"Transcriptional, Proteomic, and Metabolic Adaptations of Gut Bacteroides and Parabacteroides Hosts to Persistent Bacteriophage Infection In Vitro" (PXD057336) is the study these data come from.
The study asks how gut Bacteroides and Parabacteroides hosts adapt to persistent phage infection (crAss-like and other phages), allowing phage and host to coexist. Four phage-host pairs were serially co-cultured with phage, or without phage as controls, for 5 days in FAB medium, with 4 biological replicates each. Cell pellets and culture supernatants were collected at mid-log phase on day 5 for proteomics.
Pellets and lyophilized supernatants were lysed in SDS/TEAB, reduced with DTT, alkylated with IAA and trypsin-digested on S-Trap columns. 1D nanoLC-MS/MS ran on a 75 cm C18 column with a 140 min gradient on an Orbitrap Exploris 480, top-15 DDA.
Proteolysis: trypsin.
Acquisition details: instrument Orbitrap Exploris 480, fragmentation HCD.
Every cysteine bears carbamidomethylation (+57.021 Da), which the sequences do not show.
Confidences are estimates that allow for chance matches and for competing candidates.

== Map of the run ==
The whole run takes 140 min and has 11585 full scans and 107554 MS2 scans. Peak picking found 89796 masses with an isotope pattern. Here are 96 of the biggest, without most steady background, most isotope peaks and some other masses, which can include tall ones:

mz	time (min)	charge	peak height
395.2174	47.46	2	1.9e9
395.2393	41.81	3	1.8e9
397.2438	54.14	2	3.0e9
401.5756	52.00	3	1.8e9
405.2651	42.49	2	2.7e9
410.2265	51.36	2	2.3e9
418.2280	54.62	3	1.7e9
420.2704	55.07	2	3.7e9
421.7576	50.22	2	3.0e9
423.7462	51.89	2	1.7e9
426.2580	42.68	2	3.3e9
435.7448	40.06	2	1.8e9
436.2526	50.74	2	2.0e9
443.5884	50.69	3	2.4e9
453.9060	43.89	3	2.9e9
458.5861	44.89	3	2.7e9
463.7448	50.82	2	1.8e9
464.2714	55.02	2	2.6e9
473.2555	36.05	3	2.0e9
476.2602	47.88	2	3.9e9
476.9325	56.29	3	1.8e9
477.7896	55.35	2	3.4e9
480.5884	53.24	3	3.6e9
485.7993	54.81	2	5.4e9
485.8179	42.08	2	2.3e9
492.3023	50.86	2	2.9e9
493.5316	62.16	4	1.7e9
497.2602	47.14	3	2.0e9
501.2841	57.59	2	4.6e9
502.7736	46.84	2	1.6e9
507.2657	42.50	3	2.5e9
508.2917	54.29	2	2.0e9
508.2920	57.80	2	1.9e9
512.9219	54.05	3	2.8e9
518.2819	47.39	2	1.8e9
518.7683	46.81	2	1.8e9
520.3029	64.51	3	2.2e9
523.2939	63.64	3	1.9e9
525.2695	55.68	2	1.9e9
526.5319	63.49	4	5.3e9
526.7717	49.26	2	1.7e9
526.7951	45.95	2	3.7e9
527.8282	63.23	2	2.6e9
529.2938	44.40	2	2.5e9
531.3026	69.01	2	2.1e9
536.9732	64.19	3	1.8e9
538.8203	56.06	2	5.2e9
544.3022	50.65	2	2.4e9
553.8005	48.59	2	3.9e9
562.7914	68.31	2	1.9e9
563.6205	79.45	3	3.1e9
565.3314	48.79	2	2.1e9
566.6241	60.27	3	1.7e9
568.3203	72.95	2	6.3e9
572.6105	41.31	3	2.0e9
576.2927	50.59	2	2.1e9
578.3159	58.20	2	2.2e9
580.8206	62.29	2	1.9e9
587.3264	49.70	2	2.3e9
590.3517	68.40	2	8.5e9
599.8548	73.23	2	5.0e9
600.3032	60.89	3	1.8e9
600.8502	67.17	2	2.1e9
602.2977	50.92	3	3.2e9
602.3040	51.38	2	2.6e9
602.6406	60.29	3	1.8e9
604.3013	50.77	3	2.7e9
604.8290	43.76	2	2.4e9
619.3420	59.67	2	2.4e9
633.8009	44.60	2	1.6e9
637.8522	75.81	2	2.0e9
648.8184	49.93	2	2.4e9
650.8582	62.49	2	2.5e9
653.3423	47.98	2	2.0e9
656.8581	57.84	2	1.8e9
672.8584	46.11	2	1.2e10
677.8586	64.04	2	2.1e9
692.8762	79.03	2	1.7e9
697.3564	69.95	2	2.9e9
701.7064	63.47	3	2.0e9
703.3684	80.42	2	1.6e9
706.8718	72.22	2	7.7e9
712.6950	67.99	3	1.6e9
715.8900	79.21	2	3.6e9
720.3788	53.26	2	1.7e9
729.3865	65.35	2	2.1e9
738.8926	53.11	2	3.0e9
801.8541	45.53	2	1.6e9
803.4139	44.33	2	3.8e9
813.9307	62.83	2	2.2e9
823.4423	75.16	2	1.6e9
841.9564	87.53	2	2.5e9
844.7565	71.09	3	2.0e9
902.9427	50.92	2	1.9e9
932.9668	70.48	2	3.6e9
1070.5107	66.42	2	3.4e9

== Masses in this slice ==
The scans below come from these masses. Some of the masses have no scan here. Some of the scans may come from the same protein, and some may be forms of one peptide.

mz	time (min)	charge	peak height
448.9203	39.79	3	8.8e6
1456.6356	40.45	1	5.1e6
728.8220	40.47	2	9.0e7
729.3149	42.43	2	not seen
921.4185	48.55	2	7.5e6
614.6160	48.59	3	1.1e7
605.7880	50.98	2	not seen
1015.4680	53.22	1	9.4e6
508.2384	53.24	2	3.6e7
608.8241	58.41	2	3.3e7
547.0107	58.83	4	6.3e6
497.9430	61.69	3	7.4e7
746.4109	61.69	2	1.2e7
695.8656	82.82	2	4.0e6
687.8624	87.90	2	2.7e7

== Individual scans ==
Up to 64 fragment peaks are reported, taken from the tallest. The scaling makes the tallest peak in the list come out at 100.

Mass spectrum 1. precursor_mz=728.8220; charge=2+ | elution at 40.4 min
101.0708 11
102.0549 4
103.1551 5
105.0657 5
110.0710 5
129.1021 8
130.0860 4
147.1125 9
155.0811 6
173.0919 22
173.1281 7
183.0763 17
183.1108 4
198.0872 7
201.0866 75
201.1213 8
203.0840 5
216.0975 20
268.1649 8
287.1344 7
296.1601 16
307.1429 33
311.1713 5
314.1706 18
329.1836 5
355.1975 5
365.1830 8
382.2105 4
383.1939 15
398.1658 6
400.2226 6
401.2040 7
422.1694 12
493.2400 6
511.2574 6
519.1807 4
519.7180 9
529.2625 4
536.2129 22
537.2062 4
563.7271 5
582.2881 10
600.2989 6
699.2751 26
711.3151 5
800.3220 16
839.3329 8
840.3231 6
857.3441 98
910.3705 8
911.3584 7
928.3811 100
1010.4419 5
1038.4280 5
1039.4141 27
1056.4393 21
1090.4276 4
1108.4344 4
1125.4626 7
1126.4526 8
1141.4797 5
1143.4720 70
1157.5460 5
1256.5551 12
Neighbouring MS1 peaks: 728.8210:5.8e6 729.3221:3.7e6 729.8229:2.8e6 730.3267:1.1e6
Sequence: EALSQAGTYNDCK (firm, 99%)
Source protein: CTP synthase (pyrG, A0A6N2SFB1, Bacteroides intestinalis)
Peak assignments:
ion	m/z
immonium Q	101.0708
a1	102.0549
y1-H2O	129.1021
y1-NH3	130.0860
y1	147.1125
a2	173.0919
int. LS-CO	173.1281
b2-H2O	183.0763
int. LS-H2O	183.1108
int. SQ-H2O	198.0872
b2	201.0866
int. LS	201.1213
int. SQ	216.0975
int. SQA	287.1344
b3-H2O	296.1601
y2	307.1429
int. LSQ-H2O	311.1713
b3	314.1706
int. LSQ	329.1836
b4-H2O	383.1939
b4	401.2040
y3	422.1694
y4-NH3	519.1807
y9-H2O++	519.7180
b5	529.2625
y4	536.2129
y10-NH3++	563.7271
b6-H2O	582.2881
b6	600.2989
y5	699.2751
y6	800.3220
y7-H2O	839.3329
y7-NH3	840.3231
y7	857.3441
y8-H2O	910.3705
y8-NH3	911.3584
y8	928.3811
y9-H2O	1038.4280
y9-NH3	1039.4141
y9	1056.4393
y10-H2O	1125.4626
y10-NH3	1126.4526
y10	1143.4720
y11	1256.5551

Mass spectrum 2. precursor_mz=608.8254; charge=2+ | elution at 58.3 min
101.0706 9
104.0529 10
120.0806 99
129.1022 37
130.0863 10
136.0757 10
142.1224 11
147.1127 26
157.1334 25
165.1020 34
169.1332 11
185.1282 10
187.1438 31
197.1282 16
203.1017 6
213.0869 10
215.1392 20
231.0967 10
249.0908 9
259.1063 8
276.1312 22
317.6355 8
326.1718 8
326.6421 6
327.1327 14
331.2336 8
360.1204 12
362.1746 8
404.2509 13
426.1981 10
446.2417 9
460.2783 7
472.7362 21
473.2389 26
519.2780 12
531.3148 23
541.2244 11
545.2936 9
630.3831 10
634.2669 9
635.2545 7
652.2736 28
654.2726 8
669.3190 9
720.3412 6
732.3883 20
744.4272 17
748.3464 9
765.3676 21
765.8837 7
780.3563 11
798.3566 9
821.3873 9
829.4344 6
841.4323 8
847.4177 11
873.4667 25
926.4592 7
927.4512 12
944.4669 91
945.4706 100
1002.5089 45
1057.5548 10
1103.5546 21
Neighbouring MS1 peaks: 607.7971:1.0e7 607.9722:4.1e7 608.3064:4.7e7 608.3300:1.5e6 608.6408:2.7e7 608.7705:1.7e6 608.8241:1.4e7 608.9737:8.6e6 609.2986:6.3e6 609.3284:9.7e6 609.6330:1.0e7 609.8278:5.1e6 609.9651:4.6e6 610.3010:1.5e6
Sequence: LTEENVAEALK (firm, 99%)
Source protein: CTP synthase (pyrG, A0A6N2SFB1, Bacteroides intestinalis)
Peak assignments:
ion	m/z
y1-H2O	129.1022
y1-NH3	130.0863
y1	147.1127
a2	187.1438
b2-H2O	197.1282
b2	215.1392
b3-H2O	326.1718
y3	331.2336
y4	460.2783
y5	531.3148
y6	630.3831
y7	744.4272
y8	873.4667
y9	1002.5089
y10	1103.5546
Another precursor seems to contribute: FQQTM[+15.9949]ILPDNVDKEK/3 at m/z 607.97, with y3 404.2509, y4 519.2780, b5 652.2736, y6 732.3883, y7 847.4177, y8 944.4669, y9 1057.5548

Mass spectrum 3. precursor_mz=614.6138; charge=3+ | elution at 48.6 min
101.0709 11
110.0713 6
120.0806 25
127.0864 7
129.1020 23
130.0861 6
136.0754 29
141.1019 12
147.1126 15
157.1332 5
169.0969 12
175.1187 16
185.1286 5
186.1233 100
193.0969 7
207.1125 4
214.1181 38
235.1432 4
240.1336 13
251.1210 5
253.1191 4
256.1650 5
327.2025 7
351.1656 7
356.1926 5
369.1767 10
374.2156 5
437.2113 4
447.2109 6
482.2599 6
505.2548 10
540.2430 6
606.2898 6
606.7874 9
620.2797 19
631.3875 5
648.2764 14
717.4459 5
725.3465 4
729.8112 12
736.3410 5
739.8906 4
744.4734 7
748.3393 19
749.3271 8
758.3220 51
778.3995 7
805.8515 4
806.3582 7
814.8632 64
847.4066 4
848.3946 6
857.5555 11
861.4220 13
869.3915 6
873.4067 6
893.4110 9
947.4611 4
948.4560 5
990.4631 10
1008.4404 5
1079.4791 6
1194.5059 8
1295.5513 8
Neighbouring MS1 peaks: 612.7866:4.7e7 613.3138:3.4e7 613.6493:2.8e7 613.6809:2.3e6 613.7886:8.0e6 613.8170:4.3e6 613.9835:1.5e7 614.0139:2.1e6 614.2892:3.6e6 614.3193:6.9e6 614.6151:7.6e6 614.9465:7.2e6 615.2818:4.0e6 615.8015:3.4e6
Sequence: NVLGYTDADSREMNEK (firm, 99%)
Source protein: CTP synthase (pyrG, A0A6N2SFB1, Bacteroides intestinalis)
Peak assignments:
ion	m/z
y1-H2O	129.1020
y1-NH3	130.0861
immonium Y	136.0754
y1	147.1126
a2	186.1233
b2	214.1181
b3	327.2025
y7++	447.2109
y9++	540.2430
y11++	648.2764
y12++	729.8112
y13++	758.3220
y14-H2O++	805.8515
y14-NH3++	806.3582
y14++	814.8632
y7	893.4110
y8	1008.4404
y9	1079.4791
y10	1194.5059
y11	1295.5513

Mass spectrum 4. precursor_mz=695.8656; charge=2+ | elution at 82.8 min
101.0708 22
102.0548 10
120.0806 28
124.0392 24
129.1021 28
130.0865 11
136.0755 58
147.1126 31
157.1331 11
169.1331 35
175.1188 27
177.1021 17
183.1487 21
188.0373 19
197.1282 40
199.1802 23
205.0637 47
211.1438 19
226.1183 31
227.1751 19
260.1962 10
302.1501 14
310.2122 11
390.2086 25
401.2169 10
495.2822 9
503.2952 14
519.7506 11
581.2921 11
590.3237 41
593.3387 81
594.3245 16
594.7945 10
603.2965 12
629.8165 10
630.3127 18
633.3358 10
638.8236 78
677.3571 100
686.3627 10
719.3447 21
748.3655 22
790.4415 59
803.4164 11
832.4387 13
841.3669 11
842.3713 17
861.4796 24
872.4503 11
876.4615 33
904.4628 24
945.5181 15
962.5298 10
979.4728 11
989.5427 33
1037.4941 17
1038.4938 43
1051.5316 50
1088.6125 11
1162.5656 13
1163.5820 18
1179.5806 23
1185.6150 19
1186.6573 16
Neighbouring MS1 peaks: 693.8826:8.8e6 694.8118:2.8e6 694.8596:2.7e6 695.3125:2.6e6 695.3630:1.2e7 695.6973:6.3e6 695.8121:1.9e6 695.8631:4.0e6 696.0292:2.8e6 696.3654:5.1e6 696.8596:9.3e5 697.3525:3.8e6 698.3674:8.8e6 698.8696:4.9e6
Sequence: LPQFTDDIEAIK picked at isotope +1 (good, 90%)
Source protein: GMP synthase (glutamine-hydrolyzing) (DW712_23955, A0A414KX79, Bacteroides intestinalis)
Peak assignments:
ion	m/z
immonium Q	101.0708
immonium E	102.0548
immonium F	120.0806
y1-H2O	129.1021
y1-NH3	130.0865
y1	147.1126
a2	183.1487
b2	211.1438
y2	260.1962
y10-H2O++	581.2921
y11-H2O++	629.8165
y11-NH3++	630.3127
y11++	638.8236
precursor-H2O++	686.3627
y7	803.4164
y8	904.4628
y9	1051.5316
y10-NH3	1162.5656
y10	1179.5806

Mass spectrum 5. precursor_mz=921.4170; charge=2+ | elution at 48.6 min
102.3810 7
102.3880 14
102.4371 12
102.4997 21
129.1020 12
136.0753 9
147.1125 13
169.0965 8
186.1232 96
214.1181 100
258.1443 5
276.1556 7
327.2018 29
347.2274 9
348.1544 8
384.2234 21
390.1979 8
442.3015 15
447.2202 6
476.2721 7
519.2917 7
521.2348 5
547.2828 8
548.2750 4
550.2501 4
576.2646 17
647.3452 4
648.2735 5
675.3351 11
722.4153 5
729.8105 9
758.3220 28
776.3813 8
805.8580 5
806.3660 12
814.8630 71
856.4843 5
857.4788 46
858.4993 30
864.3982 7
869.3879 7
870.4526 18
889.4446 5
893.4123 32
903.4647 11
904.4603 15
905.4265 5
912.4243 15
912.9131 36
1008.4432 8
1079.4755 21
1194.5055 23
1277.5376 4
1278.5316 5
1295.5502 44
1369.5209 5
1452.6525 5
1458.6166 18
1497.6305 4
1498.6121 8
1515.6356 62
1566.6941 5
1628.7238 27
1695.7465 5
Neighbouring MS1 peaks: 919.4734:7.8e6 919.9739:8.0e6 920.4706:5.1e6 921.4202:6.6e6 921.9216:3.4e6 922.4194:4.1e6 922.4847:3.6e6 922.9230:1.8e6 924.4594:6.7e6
The same neutral mass as scan 3, at another charge and at about the same time. The peaks in common include that scan's y8, y9, y10, y11, y11++, y12++, y13++ and y14++.
Sequence: NVLGYTDADSREMNEK (firm, 99%)
Source protein: CTP synthase (pyrG, A0A6N2SFB1, Bacteroides intestinalis)
Peak assignments:
ion	m/z
y1-H2O	129.1020
immonium Y	136.0753
y1	147.1125
a2	186.1232
b2	214.1181
y2-H2O	258.1443
y2	276.1556
b3	327.2018
b4	384.2234
y3	390.1979
a5	519.2917
y4	521.2348
b5	547.2828
y11++	648.2735
y12++	729.8105
y13++	758.3220
y14-H2O++	805.8580
y14++	814.8630
y15++	864.3982
y7	893.4123
precursor-NH3++	912.9131
y8	1008.4432
y9	1079.4755
y10	1194.5055
y11-H2O	1277.5376
y11-NH3	1278.5316
y11	1295.5502
b13	1452.6525
y12	1458.6166
y13-H2O	1497.6305
y13-NH3	1498.6121
y13	1515.6356
b14	1566.6941
y14	1628.7238

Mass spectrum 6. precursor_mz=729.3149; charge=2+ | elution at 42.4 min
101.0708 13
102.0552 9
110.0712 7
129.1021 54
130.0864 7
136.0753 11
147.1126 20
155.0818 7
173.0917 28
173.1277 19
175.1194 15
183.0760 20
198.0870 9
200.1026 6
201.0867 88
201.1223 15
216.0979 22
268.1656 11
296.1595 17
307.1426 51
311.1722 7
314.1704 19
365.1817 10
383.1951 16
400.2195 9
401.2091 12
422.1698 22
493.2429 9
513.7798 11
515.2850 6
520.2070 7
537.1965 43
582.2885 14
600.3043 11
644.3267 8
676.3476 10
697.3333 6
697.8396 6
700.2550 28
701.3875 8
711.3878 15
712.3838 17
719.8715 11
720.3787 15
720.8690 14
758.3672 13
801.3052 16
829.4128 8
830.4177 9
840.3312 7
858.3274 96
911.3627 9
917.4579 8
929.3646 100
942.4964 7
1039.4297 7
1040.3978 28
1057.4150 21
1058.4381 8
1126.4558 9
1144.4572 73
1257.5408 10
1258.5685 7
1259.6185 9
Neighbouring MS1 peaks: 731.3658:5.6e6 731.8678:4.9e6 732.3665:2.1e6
Against scan 1, this peptide measures about 0.99 Da heavier. The peaks in common include that scan's b2, b3, y1, y2 and y3. Shifted by that mass: that scan's y4 to 537.1965, y5 to 700.2550, y6 to 801.3052, y7 to 858.3274, y8 to 929.3646.
Sequence: EALSQAGTYN[+0.9840]DCK (firm, 99%)
Source protein: CTP synthase (pyrG, A0A6N2SFB1, Bacteroides intestinalis)
Peak assignments:
ion	m/z
immonium Q	101.0708
a1	102.0552
y1-H2O	129.1021
y1-NH3	130.0864
immonium Y	136.0753
y1	147.1126
a2	173.0917
int. LS-CO	173.1277
b2-H2O	183.0760
int. SQ-H2O	198.0870
int. QA	200.1026
b2	201.0867
int. LS	201.1223
int. SQ	216.0979
b3-H2O	296.1595
y2	307.1426
b3	314.1704
b4-H2O	383.1951
int. ALSQ	400.2195
y3	422.1698
y9-H2O++	520.2070
y4	537.1965
b6-H2O	582.2885
y5	700.2550
b8	758.3672
y6	801.3052
y7	858.3274
y8-H2O	911.3627
y8	929.3646
y9-NH3	1040.3978
y9	1057.4150
y10	1144.4572
y11	1257.5408

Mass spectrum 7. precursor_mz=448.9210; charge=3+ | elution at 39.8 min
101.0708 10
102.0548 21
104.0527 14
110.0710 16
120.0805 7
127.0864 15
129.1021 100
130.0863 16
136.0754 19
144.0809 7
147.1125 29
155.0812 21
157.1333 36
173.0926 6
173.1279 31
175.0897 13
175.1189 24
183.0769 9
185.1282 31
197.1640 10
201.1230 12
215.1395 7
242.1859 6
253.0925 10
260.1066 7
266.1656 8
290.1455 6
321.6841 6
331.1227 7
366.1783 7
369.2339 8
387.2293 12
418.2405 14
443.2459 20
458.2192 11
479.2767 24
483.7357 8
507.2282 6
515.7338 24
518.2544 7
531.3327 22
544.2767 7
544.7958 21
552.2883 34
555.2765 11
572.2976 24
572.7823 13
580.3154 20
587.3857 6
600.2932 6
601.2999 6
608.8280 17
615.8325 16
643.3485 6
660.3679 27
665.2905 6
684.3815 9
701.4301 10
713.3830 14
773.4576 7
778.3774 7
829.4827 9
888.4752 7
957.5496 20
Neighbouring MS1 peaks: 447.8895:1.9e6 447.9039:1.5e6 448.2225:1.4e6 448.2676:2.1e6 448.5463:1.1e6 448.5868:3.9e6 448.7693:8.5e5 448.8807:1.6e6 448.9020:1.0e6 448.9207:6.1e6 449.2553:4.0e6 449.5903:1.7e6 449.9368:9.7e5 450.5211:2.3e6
Sequence: KLTEENVAEALK (speculative, 25%); else SIEELIRTLDR (speculative, 15%); else anything else (tentative, 60%)
Source protein: CTP synthase (pyrG, A0A6N2SFB1, Bacteroides intestinalis), if the peptide is right
Peak assignments (top candidate):
ion	m/z
immonium E	102.0548
y1-H2O	129.1021
y1-NH3	130.0863
y1	147.1125
b2	242.1859
y5++	266.1656
b8++	443.2459
y10++	552.2883
y11++	608.8280

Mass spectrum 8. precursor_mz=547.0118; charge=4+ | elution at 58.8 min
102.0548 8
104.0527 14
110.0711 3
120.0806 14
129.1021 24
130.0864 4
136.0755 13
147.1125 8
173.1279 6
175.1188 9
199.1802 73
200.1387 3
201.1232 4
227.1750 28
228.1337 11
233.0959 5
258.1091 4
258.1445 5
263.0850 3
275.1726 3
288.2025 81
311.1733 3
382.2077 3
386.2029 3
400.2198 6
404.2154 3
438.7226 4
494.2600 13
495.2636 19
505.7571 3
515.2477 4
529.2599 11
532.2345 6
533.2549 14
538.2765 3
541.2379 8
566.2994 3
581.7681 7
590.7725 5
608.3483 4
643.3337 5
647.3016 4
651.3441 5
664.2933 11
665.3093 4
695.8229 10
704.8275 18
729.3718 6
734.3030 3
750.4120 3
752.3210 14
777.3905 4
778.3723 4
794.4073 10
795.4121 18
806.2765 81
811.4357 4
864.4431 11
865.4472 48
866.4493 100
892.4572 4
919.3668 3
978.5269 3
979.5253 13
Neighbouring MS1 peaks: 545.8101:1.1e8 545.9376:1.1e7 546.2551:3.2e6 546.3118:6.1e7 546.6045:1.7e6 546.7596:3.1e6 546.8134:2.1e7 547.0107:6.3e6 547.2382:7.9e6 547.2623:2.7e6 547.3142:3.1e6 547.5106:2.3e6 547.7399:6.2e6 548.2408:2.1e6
Sequence: EMNEKTPHNVIDIMEEQK (good, 90%)
Source protein: CTP synthase (pyrG, A0A6N2SFB1, Bacteroides intestinalis)
Peak assignments:
ion	m/z
a1	102.0548
immonium M	104.0527
immonium H	110.0711
y1-H2O	129.1021
y1-NH3	130.0864
y1	147.1125
a2	233.0959
y2-NH3	258.1445
y2	275.1726
y3-H2O	386.2029
y3	404.2154
y4-H2O	515.2477
b9-H2O++	532.2345
y4	533.2549
b9++	541.2379
b10-H2O++	581.7681
b10++	590.7725
y5	664.2933
b12-H2O++	695.8229
b12++	704.8275

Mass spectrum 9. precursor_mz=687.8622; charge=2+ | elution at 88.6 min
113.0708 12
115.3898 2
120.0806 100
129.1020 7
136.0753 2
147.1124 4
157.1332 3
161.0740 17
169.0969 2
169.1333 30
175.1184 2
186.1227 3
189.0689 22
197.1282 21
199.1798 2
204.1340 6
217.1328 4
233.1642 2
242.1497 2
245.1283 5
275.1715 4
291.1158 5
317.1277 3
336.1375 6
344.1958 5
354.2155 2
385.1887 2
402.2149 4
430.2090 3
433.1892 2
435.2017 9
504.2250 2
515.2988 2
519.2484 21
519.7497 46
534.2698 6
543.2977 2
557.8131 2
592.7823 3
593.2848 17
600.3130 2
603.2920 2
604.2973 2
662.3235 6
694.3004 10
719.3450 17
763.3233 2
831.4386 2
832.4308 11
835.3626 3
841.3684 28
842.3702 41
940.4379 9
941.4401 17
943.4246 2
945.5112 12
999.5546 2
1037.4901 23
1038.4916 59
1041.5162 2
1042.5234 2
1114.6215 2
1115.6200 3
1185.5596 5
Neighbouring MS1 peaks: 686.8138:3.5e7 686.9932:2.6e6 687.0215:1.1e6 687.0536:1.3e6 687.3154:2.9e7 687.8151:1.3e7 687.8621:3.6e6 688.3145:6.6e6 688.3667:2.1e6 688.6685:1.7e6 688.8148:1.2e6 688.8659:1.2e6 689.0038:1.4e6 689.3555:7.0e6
Sequence: GMAGILIGPGFGER (firm, 99%)
Source protein: CTP synthase (pyrG, A0A6N2SFB1, Bacteroides intestinalis)
Peak assignments:
ion	m/z
immonium F	120.0806
a2	161.0740
y1	175.1184
b2	189.0689
int. AGI	242.1497
b4	317.1277
a5	402.2149
b5	430.2090
a6	515.2988
b6	543.2977
y6	662.3235
y7	719.3450
y8	832.4308
y9	945.5112
y11	1115.6200
Another precursor seems to contribute: GMFPVFCVCAGK/2 at m/z 686.81, with y1 147.1124, y2 204.1340, y3 275.1715, b3 336.1375, b4 433.1892, y4 435.2017, y5 534.2698, y6 694.3004, y7 841.3684, y8 940.4379, y9 1037.4901

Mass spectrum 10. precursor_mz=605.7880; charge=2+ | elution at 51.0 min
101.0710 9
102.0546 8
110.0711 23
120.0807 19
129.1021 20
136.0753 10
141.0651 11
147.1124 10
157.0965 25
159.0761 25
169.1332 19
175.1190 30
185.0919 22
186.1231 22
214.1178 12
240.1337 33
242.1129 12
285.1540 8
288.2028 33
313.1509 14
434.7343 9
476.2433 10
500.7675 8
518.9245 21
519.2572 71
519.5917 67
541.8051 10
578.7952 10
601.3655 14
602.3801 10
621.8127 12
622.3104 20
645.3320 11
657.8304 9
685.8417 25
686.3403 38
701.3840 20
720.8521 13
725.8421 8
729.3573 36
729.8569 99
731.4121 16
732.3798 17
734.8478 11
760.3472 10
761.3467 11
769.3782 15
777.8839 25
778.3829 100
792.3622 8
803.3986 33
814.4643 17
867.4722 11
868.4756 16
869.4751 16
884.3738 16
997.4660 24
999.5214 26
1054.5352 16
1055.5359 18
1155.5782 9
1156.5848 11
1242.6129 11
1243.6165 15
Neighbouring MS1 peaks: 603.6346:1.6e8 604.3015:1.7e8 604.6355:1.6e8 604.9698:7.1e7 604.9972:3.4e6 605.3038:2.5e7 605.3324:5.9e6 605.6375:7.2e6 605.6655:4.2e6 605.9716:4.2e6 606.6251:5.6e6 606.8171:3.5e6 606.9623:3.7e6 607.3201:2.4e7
Against scan 5, this peptide measures about 631.26 Da lighter. The peaks in common include that scan's b2. Moved by the same mass: that scan's y13 to 884.3738 (y8 here), y14 to 997.4660 (y9 here).
Sequence: NVLGYTDADSR (good, 90%)
Source protein: CTP synthase (pyrG, A0A6N2SFB1, Bacteroides intestinalis)
Peak assignments:
ion	m/z
immonium Y	136.0753
y1	175.1190
a2	186.1231
b2	214.1178
y8	884.3738
y9	997.4660

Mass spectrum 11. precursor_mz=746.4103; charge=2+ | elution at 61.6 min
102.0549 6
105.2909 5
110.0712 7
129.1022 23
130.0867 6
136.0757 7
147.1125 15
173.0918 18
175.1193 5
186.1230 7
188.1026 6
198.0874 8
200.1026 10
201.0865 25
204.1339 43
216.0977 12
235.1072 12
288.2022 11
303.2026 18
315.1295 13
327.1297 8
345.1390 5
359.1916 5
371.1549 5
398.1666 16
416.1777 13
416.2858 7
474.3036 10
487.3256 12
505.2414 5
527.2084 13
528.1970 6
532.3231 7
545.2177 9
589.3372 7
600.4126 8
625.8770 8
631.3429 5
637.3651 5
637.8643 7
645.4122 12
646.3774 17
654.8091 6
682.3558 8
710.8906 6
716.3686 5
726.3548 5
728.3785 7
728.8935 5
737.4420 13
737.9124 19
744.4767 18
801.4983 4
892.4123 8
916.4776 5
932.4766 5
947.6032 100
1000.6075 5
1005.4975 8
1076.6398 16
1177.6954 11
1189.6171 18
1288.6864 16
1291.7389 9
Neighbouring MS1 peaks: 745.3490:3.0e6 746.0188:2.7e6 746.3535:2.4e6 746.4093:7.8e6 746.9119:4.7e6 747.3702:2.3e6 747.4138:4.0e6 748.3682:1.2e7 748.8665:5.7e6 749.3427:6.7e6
Sequence: AENTEPLHIALVGK (firm, 99%)
Source protein: CTP synthase (pyrG, A0A6N2SFB1, Bacteroides intestinalis)
Peak assignments:
ion	m/z
immonium E	102.0549
immonium H	110.0712
y1-H2O	129.1022
y1-NH3	130.0867
y1	147.1125
a2	173.0918
y2-H2O	186.1230
int. NT-CO	188.1026
int. NT-H2O	198.0874
b2	201.0865
y2	204.1339
int. NT	216.0977
y3	303.2026
b3	315.1295
int. ENT-H2O	327.1297
int. ENT	345.1390
b4-H2O	398.1666
b4	416.1777
y4	416.2858
y9++	474.3036
y5	487.3256
b5-H2O	527.2084
b5-NH3	528.1970
int. PLHIA	532.3231
b5	545.2177
y6	600.4126
y12-H2O++	637.3651
y12-NH3++	637.8643
y12++	646.3774
y13++	710.8906
b8	892.4123
y9	947.6032
b9	1005.4975
y10	1076.6398
y11	1177.6954
b11	1189.6171
b12	1288.6864
y12	1291.7389

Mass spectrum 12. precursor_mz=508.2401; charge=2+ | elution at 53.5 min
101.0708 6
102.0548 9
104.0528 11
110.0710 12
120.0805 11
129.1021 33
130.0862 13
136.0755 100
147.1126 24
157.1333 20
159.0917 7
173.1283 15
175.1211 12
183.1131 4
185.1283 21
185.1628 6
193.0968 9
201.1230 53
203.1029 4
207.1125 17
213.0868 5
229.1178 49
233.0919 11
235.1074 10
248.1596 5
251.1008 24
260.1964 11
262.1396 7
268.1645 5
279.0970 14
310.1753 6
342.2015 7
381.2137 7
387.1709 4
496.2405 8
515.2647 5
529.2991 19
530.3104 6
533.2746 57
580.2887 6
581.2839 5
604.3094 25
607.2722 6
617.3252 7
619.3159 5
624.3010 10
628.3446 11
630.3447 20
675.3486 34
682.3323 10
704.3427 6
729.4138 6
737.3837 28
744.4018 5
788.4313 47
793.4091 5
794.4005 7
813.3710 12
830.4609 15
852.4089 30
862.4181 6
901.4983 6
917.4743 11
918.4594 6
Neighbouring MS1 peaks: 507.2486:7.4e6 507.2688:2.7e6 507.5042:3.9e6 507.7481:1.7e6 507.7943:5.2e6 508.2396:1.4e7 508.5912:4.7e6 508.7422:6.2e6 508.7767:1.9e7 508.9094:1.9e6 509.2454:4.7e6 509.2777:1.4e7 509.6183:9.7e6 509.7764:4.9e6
Sequence: YDLQDAYK (firm, 99%)
Source protein: CTP synthase (pyrG, A0A6N2SFB1, Bacteroides intestinalis)
Peak assignments:
ion	m/z
immonium Q	101.0708
y1-H2O	129.1021
y1-NH3	130.0862
immonium Y	136.0755
y1	147.1126
a2	251.1008
b2	279.0970
y2	310.1753
y3	381.2137
y4	496.2405
y5-NH3	607.2722
y5	624.3010
y6	737.3837
y7	852.4089
Another precursor seems to contribute: VELAAPGMTK/2 at m/z 508.77, with b2 229.1178, y2 248.1596, b3 342.2015, y5 533.2746, y6 604.3094, y7 675.3486, y8 788.4313, y9 917.4743

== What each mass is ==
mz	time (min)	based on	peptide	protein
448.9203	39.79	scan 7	KLTEENVAEALK (only a guess)	pyrG, if the peptide is right
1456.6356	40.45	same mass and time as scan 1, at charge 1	EALSQAGTYNDCK	pyrG
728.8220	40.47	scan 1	EALSQAGTYNDCK	pyrG
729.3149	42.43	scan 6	EALSQAGTYN[+0.9840]DCK	pyrG
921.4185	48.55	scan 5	NVLGYTDADSREMNEK	pyrG
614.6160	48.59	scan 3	NVLGYTDADSREMNEK	pyrG
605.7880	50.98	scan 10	NVLGYTDADSR	pyrG
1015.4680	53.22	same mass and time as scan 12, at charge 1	YDLQDAYK	pyrG
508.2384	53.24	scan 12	YDLQDAYK	pyrG
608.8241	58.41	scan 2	LTEENVAEALK	pyrG
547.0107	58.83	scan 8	EMNEKTPHNVIDIMEEQK	pyrG
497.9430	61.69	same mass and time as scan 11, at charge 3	AENTEPLHIALVGK	pyrG
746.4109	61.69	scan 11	AENTEPLHIALVGK	pyrG
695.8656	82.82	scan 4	LPQFTDDIEAIK picked at isotope +1	GMP synthase (glutamine-hydrolyzing) (A0A414KX79)
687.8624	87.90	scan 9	GMAGILIGPGFGER	pyrG

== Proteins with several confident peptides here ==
- Scans 1, 2, 3, 5, 6, 8, 9, 10, 11 and 12: 8 peptides of CTP synthase (pyrG, A0A6N2SFB1, Bacteroides intestinalis). These scans cover residues 289-310, 314-326, 337-361 and 397-425 of its 543 residues. Scan 7 may belong here too.